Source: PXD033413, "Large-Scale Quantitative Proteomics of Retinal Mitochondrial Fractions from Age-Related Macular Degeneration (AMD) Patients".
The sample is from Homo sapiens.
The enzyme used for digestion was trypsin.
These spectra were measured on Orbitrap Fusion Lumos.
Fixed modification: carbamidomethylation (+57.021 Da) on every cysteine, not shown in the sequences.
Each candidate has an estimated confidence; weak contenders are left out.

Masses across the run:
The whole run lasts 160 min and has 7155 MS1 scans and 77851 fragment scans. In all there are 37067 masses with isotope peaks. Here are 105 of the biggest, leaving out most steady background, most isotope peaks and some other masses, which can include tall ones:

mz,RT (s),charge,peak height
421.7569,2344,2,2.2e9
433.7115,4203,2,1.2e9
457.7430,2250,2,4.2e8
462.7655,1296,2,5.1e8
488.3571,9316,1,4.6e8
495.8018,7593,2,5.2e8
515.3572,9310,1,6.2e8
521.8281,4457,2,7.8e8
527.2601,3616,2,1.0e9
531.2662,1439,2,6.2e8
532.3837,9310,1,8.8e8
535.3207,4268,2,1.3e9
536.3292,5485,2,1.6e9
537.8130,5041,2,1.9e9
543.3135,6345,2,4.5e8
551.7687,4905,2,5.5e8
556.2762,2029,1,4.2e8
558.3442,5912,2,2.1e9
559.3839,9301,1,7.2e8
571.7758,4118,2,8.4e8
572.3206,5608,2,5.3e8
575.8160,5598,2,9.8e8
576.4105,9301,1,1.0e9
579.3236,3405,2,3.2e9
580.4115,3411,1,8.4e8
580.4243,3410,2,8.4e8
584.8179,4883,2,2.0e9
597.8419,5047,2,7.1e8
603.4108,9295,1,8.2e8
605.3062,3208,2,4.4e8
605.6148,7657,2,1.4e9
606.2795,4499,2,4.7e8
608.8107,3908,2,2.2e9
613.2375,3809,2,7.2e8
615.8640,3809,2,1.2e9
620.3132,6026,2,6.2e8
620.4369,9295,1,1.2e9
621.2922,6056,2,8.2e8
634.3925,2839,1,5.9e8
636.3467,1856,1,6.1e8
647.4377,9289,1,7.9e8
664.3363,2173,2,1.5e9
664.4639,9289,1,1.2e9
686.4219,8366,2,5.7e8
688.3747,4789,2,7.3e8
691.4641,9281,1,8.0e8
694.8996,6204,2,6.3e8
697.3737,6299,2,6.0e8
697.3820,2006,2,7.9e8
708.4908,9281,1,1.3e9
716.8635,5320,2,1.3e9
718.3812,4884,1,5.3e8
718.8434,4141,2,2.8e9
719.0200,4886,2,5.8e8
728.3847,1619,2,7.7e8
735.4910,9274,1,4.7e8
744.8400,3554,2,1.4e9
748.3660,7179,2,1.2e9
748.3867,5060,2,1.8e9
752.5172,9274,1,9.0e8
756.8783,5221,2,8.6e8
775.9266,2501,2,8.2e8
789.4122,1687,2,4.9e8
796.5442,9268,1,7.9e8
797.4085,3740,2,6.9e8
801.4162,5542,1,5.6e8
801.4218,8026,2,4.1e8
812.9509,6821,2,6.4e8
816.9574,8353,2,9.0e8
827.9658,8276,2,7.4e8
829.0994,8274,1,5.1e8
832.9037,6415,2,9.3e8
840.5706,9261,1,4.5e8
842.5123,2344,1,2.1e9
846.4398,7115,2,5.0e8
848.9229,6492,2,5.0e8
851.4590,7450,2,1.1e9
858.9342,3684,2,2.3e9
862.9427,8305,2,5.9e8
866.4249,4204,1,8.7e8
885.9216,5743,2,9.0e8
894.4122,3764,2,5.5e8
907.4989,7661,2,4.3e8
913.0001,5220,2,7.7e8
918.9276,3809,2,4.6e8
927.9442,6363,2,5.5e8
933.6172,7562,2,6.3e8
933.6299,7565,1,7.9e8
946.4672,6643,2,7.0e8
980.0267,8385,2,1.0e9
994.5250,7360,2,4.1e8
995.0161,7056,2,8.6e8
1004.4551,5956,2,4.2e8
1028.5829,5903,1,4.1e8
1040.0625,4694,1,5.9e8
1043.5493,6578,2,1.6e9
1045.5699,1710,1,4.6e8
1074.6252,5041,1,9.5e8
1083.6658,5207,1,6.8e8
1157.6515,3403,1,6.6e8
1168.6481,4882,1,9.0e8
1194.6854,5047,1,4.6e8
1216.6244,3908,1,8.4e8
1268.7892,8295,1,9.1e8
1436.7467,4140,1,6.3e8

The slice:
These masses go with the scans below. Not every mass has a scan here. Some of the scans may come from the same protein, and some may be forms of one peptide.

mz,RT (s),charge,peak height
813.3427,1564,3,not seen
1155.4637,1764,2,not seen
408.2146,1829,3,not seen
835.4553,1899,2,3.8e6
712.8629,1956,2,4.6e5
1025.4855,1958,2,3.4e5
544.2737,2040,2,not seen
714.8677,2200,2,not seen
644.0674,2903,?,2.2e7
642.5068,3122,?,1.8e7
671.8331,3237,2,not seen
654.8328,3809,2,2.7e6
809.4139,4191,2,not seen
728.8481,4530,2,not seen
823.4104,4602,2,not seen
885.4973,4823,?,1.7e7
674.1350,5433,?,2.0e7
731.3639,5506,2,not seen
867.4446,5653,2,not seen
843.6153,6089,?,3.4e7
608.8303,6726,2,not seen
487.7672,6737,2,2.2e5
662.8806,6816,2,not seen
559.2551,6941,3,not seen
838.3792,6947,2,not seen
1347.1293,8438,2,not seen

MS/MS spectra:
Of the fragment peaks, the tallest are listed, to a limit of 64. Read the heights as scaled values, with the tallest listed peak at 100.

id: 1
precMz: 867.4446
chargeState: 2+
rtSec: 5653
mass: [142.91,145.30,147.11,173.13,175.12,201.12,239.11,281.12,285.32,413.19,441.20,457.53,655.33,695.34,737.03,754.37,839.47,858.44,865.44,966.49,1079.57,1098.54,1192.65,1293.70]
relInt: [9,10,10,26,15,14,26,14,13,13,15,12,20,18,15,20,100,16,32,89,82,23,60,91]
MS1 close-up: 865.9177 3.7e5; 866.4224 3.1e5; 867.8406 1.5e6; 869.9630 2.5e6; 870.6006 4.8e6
Assignment: MATHTLITGLEEYVR (prob. 99%)
From: Large proline-rich protein BAG6 (BAG6, P46379)
Interpreted peaks:
1293.70 → y11
966.49 → y8
1079.57 → y9
1192.65 → y10
865.44 → y7
239.11 → int TH
655.33 → b6
695.34 → y5
858.44 → precursor-H2O++
175.12 → y1
441.20 → b4
413.19 → a4

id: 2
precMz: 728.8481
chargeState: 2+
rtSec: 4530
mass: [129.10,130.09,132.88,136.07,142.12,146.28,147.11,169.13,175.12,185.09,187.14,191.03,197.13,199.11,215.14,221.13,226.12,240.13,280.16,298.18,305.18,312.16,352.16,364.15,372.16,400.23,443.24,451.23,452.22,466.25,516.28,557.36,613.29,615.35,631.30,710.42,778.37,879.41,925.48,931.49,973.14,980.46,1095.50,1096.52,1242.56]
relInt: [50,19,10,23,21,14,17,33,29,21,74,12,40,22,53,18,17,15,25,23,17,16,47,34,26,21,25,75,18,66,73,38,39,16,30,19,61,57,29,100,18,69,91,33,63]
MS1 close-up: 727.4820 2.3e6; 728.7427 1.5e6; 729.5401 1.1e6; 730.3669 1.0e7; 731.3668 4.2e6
Assignment: LTFDTTFS[+27.9949]PNTGK (prob. 90%)
From: Non-selective voltage-gated ion channel VDAC2 (VDAC2, P45880)
Interpreted peaks:
1095.50 → y10
187.14 → a2
516.28 → y5
980.46 → y9
1242.56 → y11
778.37 → y7
879.41 → y8
215.14 → b2
129.10 → y1-H2O
197.13 → b2-H2O
613.29 → y6-H2O
364.15 → int TFD
631.30 → y6
130.09 → y1-NH3
305.18 → y3
147.11 → y1

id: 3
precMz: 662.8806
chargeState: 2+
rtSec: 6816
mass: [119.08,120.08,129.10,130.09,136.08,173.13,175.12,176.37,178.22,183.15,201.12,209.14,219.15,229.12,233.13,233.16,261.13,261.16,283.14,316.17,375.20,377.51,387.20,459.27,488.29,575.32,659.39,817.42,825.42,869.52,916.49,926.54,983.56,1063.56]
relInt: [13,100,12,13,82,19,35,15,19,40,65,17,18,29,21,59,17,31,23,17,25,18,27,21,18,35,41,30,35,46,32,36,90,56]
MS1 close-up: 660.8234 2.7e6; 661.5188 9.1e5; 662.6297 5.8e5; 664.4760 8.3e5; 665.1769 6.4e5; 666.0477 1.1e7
Assignment: DILGGPISLGNIR (prob. 99%)
From: Pecanex-like protein 1 (PCNX1, Q96RV3)
Interpreted peaks:
983.56 → y10
201.12 → a2
869.52 → y8
659.39 → y6
926.54 → y9
175.12 → y1
229.12 → b2
459.27 → y4

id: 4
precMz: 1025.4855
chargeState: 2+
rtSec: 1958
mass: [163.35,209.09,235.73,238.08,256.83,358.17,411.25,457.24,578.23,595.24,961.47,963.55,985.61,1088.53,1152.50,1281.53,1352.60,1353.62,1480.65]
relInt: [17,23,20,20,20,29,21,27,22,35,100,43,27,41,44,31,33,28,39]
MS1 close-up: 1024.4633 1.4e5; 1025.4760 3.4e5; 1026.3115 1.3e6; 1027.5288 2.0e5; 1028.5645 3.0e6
Assignment: NKDVLQAETSQQLCCQK (prob. 90%)
From: Sorting nexin-6 (SNX6, Q9UNH7)
Interpreted peaks:
1152.50 → y9
1480.65 → y12
595.24 → y4
1352.60 → y11
1281.53 → y10
358.17 → b3
457.24 → b4

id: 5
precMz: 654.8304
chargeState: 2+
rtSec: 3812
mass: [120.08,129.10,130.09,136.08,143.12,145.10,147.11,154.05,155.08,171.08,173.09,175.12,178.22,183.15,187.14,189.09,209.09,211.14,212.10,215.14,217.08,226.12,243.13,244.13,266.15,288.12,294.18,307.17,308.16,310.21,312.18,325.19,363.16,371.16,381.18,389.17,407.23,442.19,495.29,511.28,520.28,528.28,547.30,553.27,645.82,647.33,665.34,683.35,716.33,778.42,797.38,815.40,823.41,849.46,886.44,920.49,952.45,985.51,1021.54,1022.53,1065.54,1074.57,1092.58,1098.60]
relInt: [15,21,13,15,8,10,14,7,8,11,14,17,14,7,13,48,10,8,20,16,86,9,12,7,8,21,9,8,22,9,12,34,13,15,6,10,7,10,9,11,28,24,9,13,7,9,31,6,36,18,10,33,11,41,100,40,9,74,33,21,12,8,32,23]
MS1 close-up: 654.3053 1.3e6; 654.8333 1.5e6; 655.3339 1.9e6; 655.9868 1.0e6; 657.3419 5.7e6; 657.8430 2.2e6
Assignment: SEATAAIHSFFK (prob. 99%)
From: Asparaginyl-tRNA synthetase (NARS2, Q96I59)
Interpreted peaks:
217.08 → b2
189.09 → a2
849.46 → y7
920.49 → y8
1021.54 → y9
1092.58 → y10
665.34 → y5
528.28 → y4
288.12 → b3
129.10 → y1-H2O
778.42 → y6
371.16 → b4-H2O
120.08 → imm. F
147.11 → y1
173.09 → int AT
130.09 → y1-NH3
511.28 → y9++
389.17 → b4
442.19 → b5-H2O
145.10 → int AT-CO
647.33 → y5-H2O
226.12 → int ATA-H2O
294.18 → y2
1074.57 → y10-H2O
155.08 → int AT-H2O
645.82 → precursor-H2O++
244.13 → int ATA
Looks chimeric with: NPLVAVYYTNR, 2+, precursor 655.35. Ions: y1 175.12, b2 212.10, b3 325.19, b5 495.29, y4 553.27, y5 716.33, y6 815.40, y7 886.44, y8 985.51, y9 1098.60

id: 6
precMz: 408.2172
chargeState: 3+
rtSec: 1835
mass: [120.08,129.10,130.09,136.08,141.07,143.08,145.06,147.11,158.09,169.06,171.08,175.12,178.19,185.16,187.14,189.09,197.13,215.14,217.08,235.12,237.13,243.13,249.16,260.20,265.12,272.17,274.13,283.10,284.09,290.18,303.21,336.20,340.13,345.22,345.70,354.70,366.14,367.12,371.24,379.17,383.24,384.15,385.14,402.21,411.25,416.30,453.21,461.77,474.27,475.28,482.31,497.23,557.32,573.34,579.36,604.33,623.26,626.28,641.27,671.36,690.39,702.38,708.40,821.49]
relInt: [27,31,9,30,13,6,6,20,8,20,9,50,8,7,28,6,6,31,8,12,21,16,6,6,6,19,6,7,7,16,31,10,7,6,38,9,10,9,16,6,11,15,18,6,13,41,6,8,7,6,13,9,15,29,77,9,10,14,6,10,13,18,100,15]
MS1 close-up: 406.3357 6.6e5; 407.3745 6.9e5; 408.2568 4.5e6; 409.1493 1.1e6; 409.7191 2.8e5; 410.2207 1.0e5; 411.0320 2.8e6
Assignment: QGDTIEYLKR (prob. 99%)
From: Transmembrane protein 192 (TMEM192, Q8IY95)
Interpreted peaks:
708.40 → y5
579.36 → y4
175.12 → y1
416.30 → y3
345.70 → y5-H2O++
303.21 → y2
215.14 → int TI
136.08 → imm. Y
187.14 → int TI-CO
169.06 → b2-NH3
385.14 → b4-NH3
290.18 → y4++
243.13 → int IE
821.49 → y6
384.15 → b4-H2O
626.28 → b6-H2O
690.39 → y5-H2O
411.25 → y6++
497.23 → b5-H2O
354.70 → y5++
461.77 → y7++
217.08 → int DT
158.09 → a2
284.09 → b3-NH3
283.10 → b3-H2O
189.09 → int DT-CO
402.21 → precursor-H2O+++
197.13 → int TI-H2O
Looks chimeric with: HPGSFDVVHVK, 3+, precursor 407.88. Ions: y1 147.11, b2 235.12, b4 379.17, y3 383.24, y4 482.31, b6 641.27

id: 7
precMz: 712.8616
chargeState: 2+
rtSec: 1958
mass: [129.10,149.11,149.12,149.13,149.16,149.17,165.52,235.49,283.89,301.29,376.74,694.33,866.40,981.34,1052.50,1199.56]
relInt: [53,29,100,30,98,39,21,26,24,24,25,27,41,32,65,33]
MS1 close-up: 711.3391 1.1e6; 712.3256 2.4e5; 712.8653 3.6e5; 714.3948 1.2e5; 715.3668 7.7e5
Assignment: KPFSVSSTPTMSR (prob. 90%)
From: TATA element modulatory factor (TMF1, P82094)
Interpreted peaks:
1052.50 → y10
866.40 → y8
1199.56 → y11

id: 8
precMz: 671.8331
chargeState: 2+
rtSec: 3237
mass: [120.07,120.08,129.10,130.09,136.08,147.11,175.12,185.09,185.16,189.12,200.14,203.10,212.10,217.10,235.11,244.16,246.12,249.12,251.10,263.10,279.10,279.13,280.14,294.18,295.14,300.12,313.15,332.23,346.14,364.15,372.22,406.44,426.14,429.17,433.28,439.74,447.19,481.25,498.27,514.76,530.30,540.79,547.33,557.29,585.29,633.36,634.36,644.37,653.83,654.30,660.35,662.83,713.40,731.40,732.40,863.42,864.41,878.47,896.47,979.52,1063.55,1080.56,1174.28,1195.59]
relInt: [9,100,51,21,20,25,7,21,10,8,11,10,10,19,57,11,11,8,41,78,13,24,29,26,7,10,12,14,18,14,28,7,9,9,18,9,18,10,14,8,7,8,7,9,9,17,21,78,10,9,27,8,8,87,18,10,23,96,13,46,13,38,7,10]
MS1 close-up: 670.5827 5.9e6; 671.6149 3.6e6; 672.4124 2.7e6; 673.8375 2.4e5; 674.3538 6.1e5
Assignment: FDTTFSPNTGKK (prob. 99%)
From: Non-selective voltage-gated ion channel VDAC2 (VDAC2, P45880)
Interpreted peaks:
120.08 → imm. F
878.47 → y8
731.40 → y7
263.10 → b2
644.37 → y6
235.11 → a2
129.10 → y1-H2O
979.52 → y9
1080.56 → y10
147.11 → y1
130.09 → y1-NH3
185.09 → int SP
346.14 → b3-H2O
447.19 → b4-H2O
433.28 → y4
498.27 → int PNTGK
364.15 → b3
332.23 → y3
1063.55 → y10-NH3
313.15 → int PNT
481.25 → y9-H2O++
212.10 → int PN
1195.59 → y11
203.10 → int TT
439.74 → y8++
662.83 → precursor-H2O++
540.79 → y10++
249.12 → int TF
713.40 → y7-H2O

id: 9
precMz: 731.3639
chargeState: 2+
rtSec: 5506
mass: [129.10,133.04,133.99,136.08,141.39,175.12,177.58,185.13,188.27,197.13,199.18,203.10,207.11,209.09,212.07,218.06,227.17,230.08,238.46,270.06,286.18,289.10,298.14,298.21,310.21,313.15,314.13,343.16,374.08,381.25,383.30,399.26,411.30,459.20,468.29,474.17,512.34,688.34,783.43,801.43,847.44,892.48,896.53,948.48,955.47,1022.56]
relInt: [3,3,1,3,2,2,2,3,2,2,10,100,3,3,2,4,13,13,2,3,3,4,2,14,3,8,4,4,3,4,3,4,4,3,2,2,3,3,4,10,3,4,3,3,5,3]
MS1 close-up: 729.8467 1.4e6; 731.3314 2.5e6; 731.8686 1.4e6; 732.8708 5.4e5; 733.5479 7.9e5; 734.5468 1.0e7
Assignment: LLALTSSDLGCQPS (prob. 90%)
From: Transmembrane protein 192 (TMEM192, Q8IY95)
Interpreted peaks:
203.10 → y2
298.21 → b3
227.17 → b2
801.43 → b8
199.18 → a2
313.15 → y3-H2O
411.30 → b4
218.06 → int GC
289.10 → int CQ
399.26 → int LALT
314.13 → y3-NH3
783.43 → b8-H2O
133.04 → imm. C(cam)
512.34 → b5
185.13 → int LA
383.30 → a4
459.20 → int LGCQ
286.18 → int ALT

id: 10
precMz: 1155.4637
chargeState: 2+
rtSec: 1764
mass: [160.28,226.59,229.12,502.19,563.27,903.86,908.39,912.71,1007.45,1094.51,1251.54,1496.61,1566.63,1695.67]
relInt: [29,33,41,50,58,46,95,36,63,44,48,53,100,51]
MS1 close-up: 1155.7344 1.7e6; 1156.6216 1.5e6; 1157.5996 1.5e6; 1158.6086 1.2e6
Assignment: VEEEQEADEEDVSEEEAESK (prob. 90%)
From: Thioredoxin-related transmembrane protein 1 (TMX1, Q9H3N1)
Interpreted peaks:
1566.63 → y14
908.39 → y8
1007.45 → y9
563.27 → y5
1695.67 → y15
903.86 → y16-NH3++
229.12 → b2

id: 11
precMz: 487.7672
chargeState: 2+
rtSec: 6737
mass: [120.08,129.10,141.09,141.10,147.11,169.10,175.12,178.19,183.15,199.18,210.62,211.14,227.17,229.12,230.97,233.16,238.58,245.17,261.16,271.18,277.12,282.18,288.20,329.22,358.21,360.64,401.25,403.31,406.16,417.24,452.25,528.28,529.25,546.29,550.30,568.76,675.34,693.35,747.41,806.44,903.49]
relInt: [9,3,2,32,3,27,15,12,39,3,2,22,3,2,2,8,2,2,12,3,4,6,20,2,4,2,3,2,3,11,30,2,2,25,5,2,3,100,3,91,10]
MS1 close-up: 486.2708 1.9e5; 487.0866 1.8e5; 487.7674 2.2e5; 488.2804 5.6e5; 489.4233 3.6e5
Assignment: APLFEELR (prob. 99%)
From: Ragulator complex protein LAMTOR3 (LAMTOR3, Q9UHA4)
Interpreted peaks:
693.35 → y5
806.44 → y6
183.15 → int PL-CO
141.10 → a2
452.25 → y7++
169.10 → b2
546.29 → y4
211.14 → int PL
288.20 → y2
175.12 → y1
261.16 → int LF
417.24 → y3
903.49 → y7
120.08 → imm. F
233.16 → int LF-CO
282.18 → b3
277.12 → int FE
358.21 → int PLF
271.18 → y2-NH3
675.34 → y5-H2O
528.28 → y4-H2O

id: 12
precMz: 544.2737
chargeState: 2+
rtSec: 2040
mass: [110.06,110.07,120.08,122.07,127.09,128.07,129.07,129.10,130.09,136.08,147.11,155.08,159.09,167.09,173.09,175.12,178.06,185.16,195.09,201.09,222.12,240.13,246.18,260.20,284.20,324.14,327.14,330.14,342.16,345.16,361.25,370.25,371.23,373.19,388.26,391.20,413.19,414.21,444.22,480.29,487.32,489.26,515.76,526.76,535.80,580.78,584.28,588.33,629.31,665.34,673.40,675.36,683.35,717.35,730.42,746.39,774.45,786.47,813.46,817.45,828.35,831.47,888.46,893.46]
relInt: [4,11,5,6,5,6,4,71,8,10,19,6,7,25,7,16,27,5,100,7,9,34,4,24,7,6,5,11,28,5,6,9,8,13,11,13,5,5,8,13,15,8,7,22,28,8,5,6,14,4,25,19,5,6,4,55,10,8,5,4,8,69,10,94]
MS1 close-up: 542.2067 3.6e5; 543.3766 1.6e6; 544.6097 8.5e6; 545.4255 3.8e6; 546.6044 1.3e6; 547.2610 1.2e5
Assignment: GHFASVWQR (prob. 99%)
From: Aspartyl/asparaginyl beta-hydroxylase (ASPH, Q12797)
Interpreted peaks:
195.09 → b2
893.46 → y7
746.39 → y6
342.16 → b3
167.09 → a2
675.36 → y5
175.12 → y1
373.19 → int SVW
110.07 → imm. H
489.26 → y3
444.22 → int ASVW
159.09 → imm. W
515.76 → y8++
324.14 → b3-H2O
588.33 → y4
120.08 → imm. F
413.19 → b4
414.21 → int VWQ

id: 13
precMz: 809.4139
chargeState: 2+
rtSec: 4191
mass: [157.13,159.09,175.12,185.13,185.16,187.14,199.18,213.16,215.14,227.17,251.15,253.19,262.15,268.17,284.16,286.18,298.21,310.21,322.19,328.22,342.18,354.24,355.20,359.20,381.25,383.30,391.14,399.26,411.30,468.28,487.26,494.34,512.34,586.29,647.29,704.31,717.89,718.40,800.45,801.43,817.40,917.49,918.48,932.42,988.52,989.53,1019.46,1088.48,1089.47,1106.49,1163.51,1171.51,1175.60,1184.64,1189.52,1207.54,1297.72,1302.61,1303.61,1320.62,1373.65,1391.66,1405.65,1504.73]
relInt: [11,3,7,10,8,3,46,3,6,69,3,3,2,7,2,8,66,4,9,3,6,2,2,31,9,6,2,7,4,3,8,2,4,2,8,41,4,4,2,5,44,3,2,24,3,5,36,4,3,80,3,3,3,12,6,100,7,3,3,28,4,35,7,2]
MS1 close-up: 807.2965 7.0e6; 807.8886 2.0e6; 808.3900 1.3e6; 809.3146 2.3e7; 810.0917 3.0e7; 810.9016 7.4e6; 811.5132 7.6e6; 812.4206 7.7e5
Against scan 9, the neutral mass is about 156.10 Da heavier. The peaks in common include that scan's b2, b3, b4, b5 and b8. Shifted by that mass: that scan's y2 to 359.20 (y3 here).
Assignment: LLALTSSDLGCQPSR (prob. 99%)
From: Transmembrane protein 192 (TMEM192, Q8IY95)
Interpreted peaks:
1207.54 → y11
1106.49 → y10
227.17 → b2
298.21 → b3
199.18 → a2
817.40 → y7
704.31 → y6
1019.46 → y9
1391.66 → y13
359.20 → y3
1320.62 → y12
932.42 → y8
157.13 → int LA-CO
185.13 → int LA
647.29 → y5
286.18 → int ALT
487.26 → y4
175.12 → y1
399.26 → int LALT
268.17 → int ALT-H2O
215.14 → int LT
1189.52 → y11-H2O
342.18 → y3-NH3
383.30 → a4
801.43 → b8
512.34 → b5
1088.48 → y10-H2O
1373.65 → y13-H2O
411.30 → b4
187.14 → int LT-CO
1303.61 → y12-H2O M+1
1302.61 → y12-H2O
262.15 → y2
494.34 → b5-H2O
1504.73 → y14
391.14 → int TSSD

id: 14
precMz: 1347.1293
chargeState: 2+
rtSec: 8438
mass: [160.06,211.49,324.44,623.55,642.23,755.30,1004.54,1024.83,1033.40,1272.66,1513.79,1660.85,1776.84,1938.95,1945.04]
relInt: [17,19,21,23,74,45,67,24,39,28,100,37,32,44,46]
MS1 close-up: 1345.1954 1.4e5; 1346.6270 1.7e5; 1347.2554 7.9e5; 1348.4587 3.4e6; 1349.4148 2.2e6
Assignment: NTCEHIYDFPPLSEELISEMIR (prob. 60%); something else (prob. 40%)
From: Protein unc-119 homolog A (UNC119, Q13432), if the peptide is right
Interpreted peaks:
1513.79 → y13
642.23 → b5
755.30 → b6
1938.95 → y16
1033.40 → b8
1660.85 → y14

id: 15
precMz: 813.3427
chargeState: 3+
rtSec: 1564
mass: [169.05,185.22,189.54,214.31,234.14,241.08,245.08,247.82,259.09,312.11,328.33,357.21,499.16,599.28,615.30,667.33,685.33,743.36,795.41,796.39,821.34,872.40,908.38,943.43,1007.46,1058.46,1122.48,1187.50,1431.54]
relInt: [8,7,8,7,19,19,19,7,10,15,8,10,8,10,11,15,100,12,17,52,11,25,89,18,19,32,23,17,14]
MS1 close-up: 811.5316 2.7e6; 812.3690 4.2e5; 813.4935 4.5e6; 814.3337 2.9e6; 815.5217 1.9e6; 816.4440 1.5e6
Against scan 10, this peptide measures about 128.09 Da heavier. Shared peaks include that scan's y8 and y9. Moved by the same mass: scan 10's b2 to 357.21 (b3 here).
Assignment: KVEEEQEADEEDVSEEEAESK (prob. 99%)
From: Thioredoxin-related transmembrane protein 1 (TMX1, Q9H3N1)
Interpreted peaks:
908.38 → y8
1058.46 → b9
872.40 → b7
1122.48 → y10
241.08 → int EE-H2O
245.08 → int DE
234.14 → y2
1007.46 → y9
943.43 → b8
1187.50 → b10
743.36 → b6
821.34 → y7
615.30 → b5
357.21 → b3
259.09 → int EE

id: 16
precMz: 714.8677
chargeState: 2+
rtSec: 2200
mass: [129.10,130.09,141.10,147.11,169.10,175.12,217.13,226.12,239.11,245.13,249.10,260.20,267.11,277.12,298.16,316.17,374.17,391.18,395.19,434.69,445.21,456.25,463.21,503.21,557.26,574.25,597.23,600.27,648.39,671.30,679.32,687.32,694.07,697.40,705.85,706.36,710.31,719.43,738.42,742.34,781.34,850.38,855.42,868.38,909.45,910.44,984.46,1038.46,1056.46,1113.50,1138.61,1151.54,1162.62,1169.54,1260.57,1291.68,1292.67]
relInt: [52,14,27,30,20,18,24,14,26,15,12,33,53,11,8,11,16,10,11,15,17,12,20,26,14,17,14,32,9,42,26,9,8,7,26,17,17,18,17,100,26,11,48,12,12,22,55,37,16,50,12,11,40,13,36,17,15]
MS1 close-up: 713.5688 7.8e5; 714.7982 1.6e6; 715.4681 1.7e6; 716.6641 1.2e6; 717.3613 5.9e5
Assignment: HEDTNLASSTIIK (prob. 99%)
From: S-arrestin (SAG, P10523)
Interpreted peaks:
267.11 → b2
129.10 → y1-H2O
1162.62 → y11
1038.46 → b10-H2O
260.20 → y2
147.11 → y1
781.34 → b7
239.11 → a2
719.43 → y7
710.31 → b6
706.36 → precursor-NH3++
1291.68 → y12
1056.46 → b10
434.69 → b8++
130.09 → y1-NH3
597.23 → b5
1169.54 → b11
868.38 → b8
249.10 → b2-H2O
1151.54 → b11-H2O
648.39 → y6
Looks chimeric with: APFEEIAAHCGAR, 2+, precursor 714.84. Ions: b2 169.10, y1 175.12, b3 316.17, b4 445.21, y4 463.21, b5 574.25, y5 600.27, y6 671.30, y7 742.34, y8 855.42, y9 984.46, y10 1113.50, y11 1260.57

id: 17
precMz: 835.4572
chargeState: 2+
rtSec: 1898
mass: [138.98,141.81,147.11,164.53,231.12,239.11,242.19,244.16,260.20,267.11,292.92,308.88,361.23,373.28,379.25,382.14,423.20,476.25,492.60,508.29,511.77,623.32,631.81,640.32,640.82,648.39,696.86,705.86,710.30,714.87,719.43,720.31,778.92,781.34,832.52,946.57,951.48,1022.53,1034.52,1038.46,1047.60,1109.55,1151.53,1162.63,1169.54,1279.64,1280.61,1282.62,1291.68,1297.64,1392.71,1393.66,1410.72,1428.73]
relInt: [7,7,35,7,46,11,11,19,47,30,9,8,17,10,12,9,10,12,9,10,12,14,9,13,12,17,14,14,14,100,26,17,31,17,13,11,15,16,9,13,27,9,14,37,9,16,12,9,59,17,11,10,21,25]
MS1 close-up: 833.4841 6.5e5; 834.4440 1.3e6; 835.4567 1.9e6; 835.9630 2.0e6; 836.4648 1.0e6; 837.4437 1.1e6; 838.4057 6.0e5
Compared with scan 16, this peptide measures about 241.18 Da heavier. Recurring here: that scan's y1, y2, y6, y7, y11 and y12. Shifted by that mass: that scan's b2 to 508.29 (b4 here), b6 to 951.48 (b8 here), b7 to 1022.53 (b9 here), b8 to 1109.55 (b10 here), b10 to 1297.64 (b12 here).
Assignment: IKHEDTNLASSTIIK (prob. 99%)
From: S-arrestin (SAG, P10523)
Interpreted peaks:
714.87 → y13++
1291.68 → y12
260.20 → y2
1162.63 → y11
147.11 → y1
778.92 → y14++
267.11 → int HE
1047.60 → y10
719.43 → y7
1428.73 → y13
1410.72 → b13
648.39 → y6
361.23 → b3-H2O
1297.64 → b12
1022.53 → b9
1279.64 → b12-H2O
951.48 → b8
696.86 → b13-H2O++
623.32 → b5
705.86 → b13++
832.52 → y8
640.32 → b12-H2O++
640.82 → b12-NH3++
511.77 → b9++
379.25 → b3
1280.61 → b12-NH3
476.25 → b8++
946.57 → y9
242.19 → b2
1392.71 → b13-H2O
239.11 → int HE-CO
508.29 → b4
373.28 → y3
382.14 → int HED
1109.55 → b10

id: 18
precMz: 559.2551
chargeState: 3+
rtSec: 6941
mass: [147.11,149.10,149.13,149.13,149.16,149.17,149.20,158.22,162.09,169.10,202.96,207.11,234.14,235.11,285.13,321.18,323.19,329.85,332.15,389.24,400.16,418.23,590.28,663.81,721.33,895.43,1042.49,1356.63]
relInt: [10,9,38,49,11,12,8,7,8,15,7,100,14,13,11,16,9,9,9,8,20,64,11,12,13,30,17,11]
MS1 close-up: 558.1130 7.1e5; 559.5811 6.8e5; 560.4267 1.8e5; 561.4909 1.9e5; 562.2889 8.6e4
Assignment: SFDFHFGFCIPSSK (prob. 99%)
From: Protein unc-119 homolog A (UNC119, Q13432)
Interpreted peaks:
207.11 → a2
418.23 → y4
895.43 → y8
400.16 → int DFH
1042.49 → y9
321.18 → y3
234.14 → y2
235.11 → b2
721.33 → y12++
663.81 → y11++
590.28 → y10++
285.13 → int FH
147.11 → y1

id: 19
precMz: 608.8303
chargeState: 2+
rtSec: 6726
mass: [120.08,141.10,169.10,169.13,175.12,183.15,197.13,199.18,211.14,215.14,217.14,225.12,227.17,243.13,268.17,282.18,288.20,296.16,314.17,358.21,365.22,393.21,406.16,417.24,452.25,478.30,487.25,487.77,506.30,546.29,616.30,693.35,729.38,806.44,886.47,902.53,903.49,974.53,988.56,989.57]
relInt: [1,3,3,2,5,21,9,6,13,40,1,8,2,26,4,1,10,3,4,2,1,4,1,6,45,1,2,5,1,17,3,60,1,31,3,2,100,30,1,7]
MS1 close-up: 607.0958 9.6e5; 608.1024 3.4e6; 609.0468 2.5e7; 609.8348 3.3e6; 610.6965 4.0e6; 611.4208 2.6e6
Compared with scan 11, the neutral mass is about 242.13 Da heavier. Recurring here: that scan's y1, y2, y3, y4, y5, y6, y7 and y7++.
Assignment: ELAPLFEELR (prob. 99%)
From: Ragulator complex protein LAMTOR3 (LAMTOR3, Q9UHA4)
Interpreted peaks:
903.49 → y7
693.35 → y5
452.25 → y7++
215.14 → a2
806.44 → y6
974.53 → y8
243.13 → b2
183.15 → int PL-CO
546.29 → y4
211.14 → int PL
288.20 → y2
225.12 → b2-H2O
417.24 → y3
487.77 → y8++
175.12 → y1
393.21 → b4-H2O
314.17 → b3
169.10 → int AP
296.16 → b3-H2O
886.47 → y7-NH3
141.10 → int AP-CO
616.30 → int PLFEE
358.21 → int PLF
487.25 → int PLFE
282.18 → int LAP
729.38 → int PLFEEL
406.16 → int FEE
506.30 → b5-H2O
120.08 → imm. F

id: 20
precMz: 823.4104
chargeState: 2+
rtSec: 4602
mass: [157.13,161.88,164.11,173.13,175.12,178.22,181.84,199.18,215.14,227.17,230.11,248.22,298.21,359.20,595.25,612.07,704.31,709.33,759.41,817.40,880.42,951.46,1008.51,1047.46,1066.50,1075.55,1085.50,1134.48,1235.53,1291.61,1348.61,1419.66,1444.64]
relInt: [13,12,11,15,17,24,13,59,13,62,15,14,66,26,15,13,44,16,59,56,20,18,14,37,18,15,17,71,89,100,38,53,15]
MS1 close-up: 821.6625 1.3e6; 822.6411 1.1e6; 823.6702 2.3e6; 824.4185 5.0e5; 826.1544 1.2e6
Against scan 13, this peptide measures about 27.99 Da heavier. Recurring here: that scan's b2, b3, y1, y3, y6 and y7. Shifted by that mass: that scan's y9 to 1047.46, y10 to 1134.48, y11 to 1235.53, y12 to 1348.61, y13 to 1419.66.
Assignment: LLALTSS[+27.9949]DLGCQPSR (prob. 85%); something else (prob. 15%)
From: Transmembrane protein 192 (TMEM192, Q8IY95)
Interpreted peaks:
1235.53 → y11
1134.48 → y10
298.21 → b3
227.17 → b2
199.18 → a2
817.40 → y7
1419.66 → y13
704.31 → y6
1348.61 → y12
1047.46 → y9
359.20 → y3
175.12 → y1
215.14 → int LT

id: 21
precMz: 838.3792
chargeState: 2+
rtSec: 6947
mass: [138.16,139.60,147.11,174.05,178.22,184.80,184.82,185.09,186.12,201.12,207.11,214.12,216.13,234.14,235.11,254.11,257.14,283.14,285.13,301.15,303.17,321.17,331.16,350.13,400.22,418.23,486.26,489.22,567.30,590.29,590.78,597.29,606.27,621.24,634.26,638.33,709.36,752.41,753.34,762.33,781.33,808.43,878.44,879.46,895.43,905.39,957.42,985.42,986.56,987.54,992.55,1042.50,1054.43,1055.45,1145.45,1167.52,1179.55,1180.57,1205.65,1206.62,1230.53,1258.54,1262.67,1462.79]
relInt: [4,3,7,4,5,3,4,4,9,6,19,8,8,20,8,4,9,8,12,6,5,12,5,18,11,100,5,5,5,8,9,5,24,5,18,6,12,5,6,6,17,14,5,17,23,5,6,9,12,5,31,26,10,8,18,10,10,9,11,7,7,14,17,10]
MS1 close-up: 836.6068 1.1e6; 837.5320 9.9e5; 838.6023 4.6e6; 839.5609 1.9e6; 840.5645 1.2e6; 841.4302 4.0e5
Same neutral mass as scan 18, in a different charge state and at about the same time. Recurring here: scan 18's b2, y1, y2, y3, y4, y8, y9 and y10++.
Assignment: SFDFHFGFCIPSSK (prob. 99%)
From: Protein unc-119 homolog A (UNC119, Q13432)
Interpreted peaks:
418.23 → y4
1042.50 → y9
606.27 → a5
895.43 → y8
234.14 → y2
207.11 → a2
634.26 → b5
1145.45 → b9
350.13 → b3
781.33 → b6
1258.54 → b10
321.17 → y3
285.13 → int FH
400.22 → y4-H2O
1179.55 → y10
985.42 → b8
257.14 → int FH-CO
235.11 → b2
216.13 → y2-H2O
590.29 → y10++
147.11 → y1
1230.53 → a10
753.34 → a6
957.42 → a8
303.17 → y3-H2O
489.22 → int FHFG
185.09 → int PS

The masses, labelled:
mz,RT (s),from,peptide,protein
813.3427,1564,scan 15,KVEEEQEADEEDVSEEEAESK,TMX1
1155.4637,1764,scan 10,VEEEQEADEEDVSEEEAESK,TMX1
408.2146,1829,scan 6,QGDTIEYLKR,TMEM192
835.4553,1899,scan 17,IKHEDTNLASSTIIK,SAG
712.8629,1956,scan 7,KPFSVSSTPTMSR,TMF1
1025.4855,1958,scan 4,NKDVLQAETSQQLCCQK,SNX6
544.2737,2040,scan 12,GHFASVWQR,ASPH
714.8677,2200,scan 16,HEDTNLASSTIIK,SAG
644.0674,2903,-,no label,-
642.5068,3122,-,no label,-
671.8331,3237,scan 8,FDTTFSPNTGKK,VDAC2
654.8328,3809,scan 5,SEATAAIHSFFK,NARS2
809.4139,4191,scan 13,LLALTSSDLGCQPSR,TMEM192
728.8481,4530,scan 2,LTFDTTFS[+27.9949]PNTGK,VDAC2
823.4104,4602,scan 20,LLALTSS[+27.9949]DLGCQPSR,TMEM192
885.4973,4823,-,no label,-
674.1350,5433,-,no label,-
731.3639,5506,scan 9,LLALTSSDLGCQPS,TMEM192
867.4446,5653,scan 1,MATHTLITGLEEYVR,BAG6
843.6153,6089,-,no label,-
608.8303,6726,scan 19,ELAPLFEELR,LAMTOR3
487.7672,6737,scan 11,APLFEELR,LAMTOR3
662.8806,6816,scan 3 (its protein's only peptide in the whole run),DILGGPISLGNIR,PCNX1 (rests on one peptide)
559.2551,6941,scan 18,SFDFHFGFCIPSSK,UNC119
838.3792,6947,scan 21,SFDFHFGFCIPSSK,UNC119
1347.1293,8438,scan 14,NTCEHIYDFPPLSEELISEMIR (uncertain),"UNC119, if the peptide is right"

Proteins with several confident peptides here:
- Scans 2 and 8: 2 peptides of Non-selective voltage-gated ion channel VDAC2 (VDAC2, P45880). These scans cover residues 108-121 of its 294 residues.
- Scans 6, 9, 13 and 20: 3 peptides of Transmembrane protein 192 (TMEM192, Q8IY95). These scans cover residues 238-247 and 256-270 of its 271 residues.
- Scans 10 and 15: 2 peptides of Thioredoxin-related transmembrane protein 1 (TMX1, Q9H3N1). These scans cover residues 234-254 of its 280 residues.
- Scans 11 and 19: 2 peptides of Ragulator complex protein LAMTOR3 (LAMTOR3, Q9UHA4). These scans cover residues 109-118 of its 124 residues.
- Scans 16 and 17: 2 peptides of S-arrestin (SAG, P10523). These scans cover residues 303-317 of its 405 residues.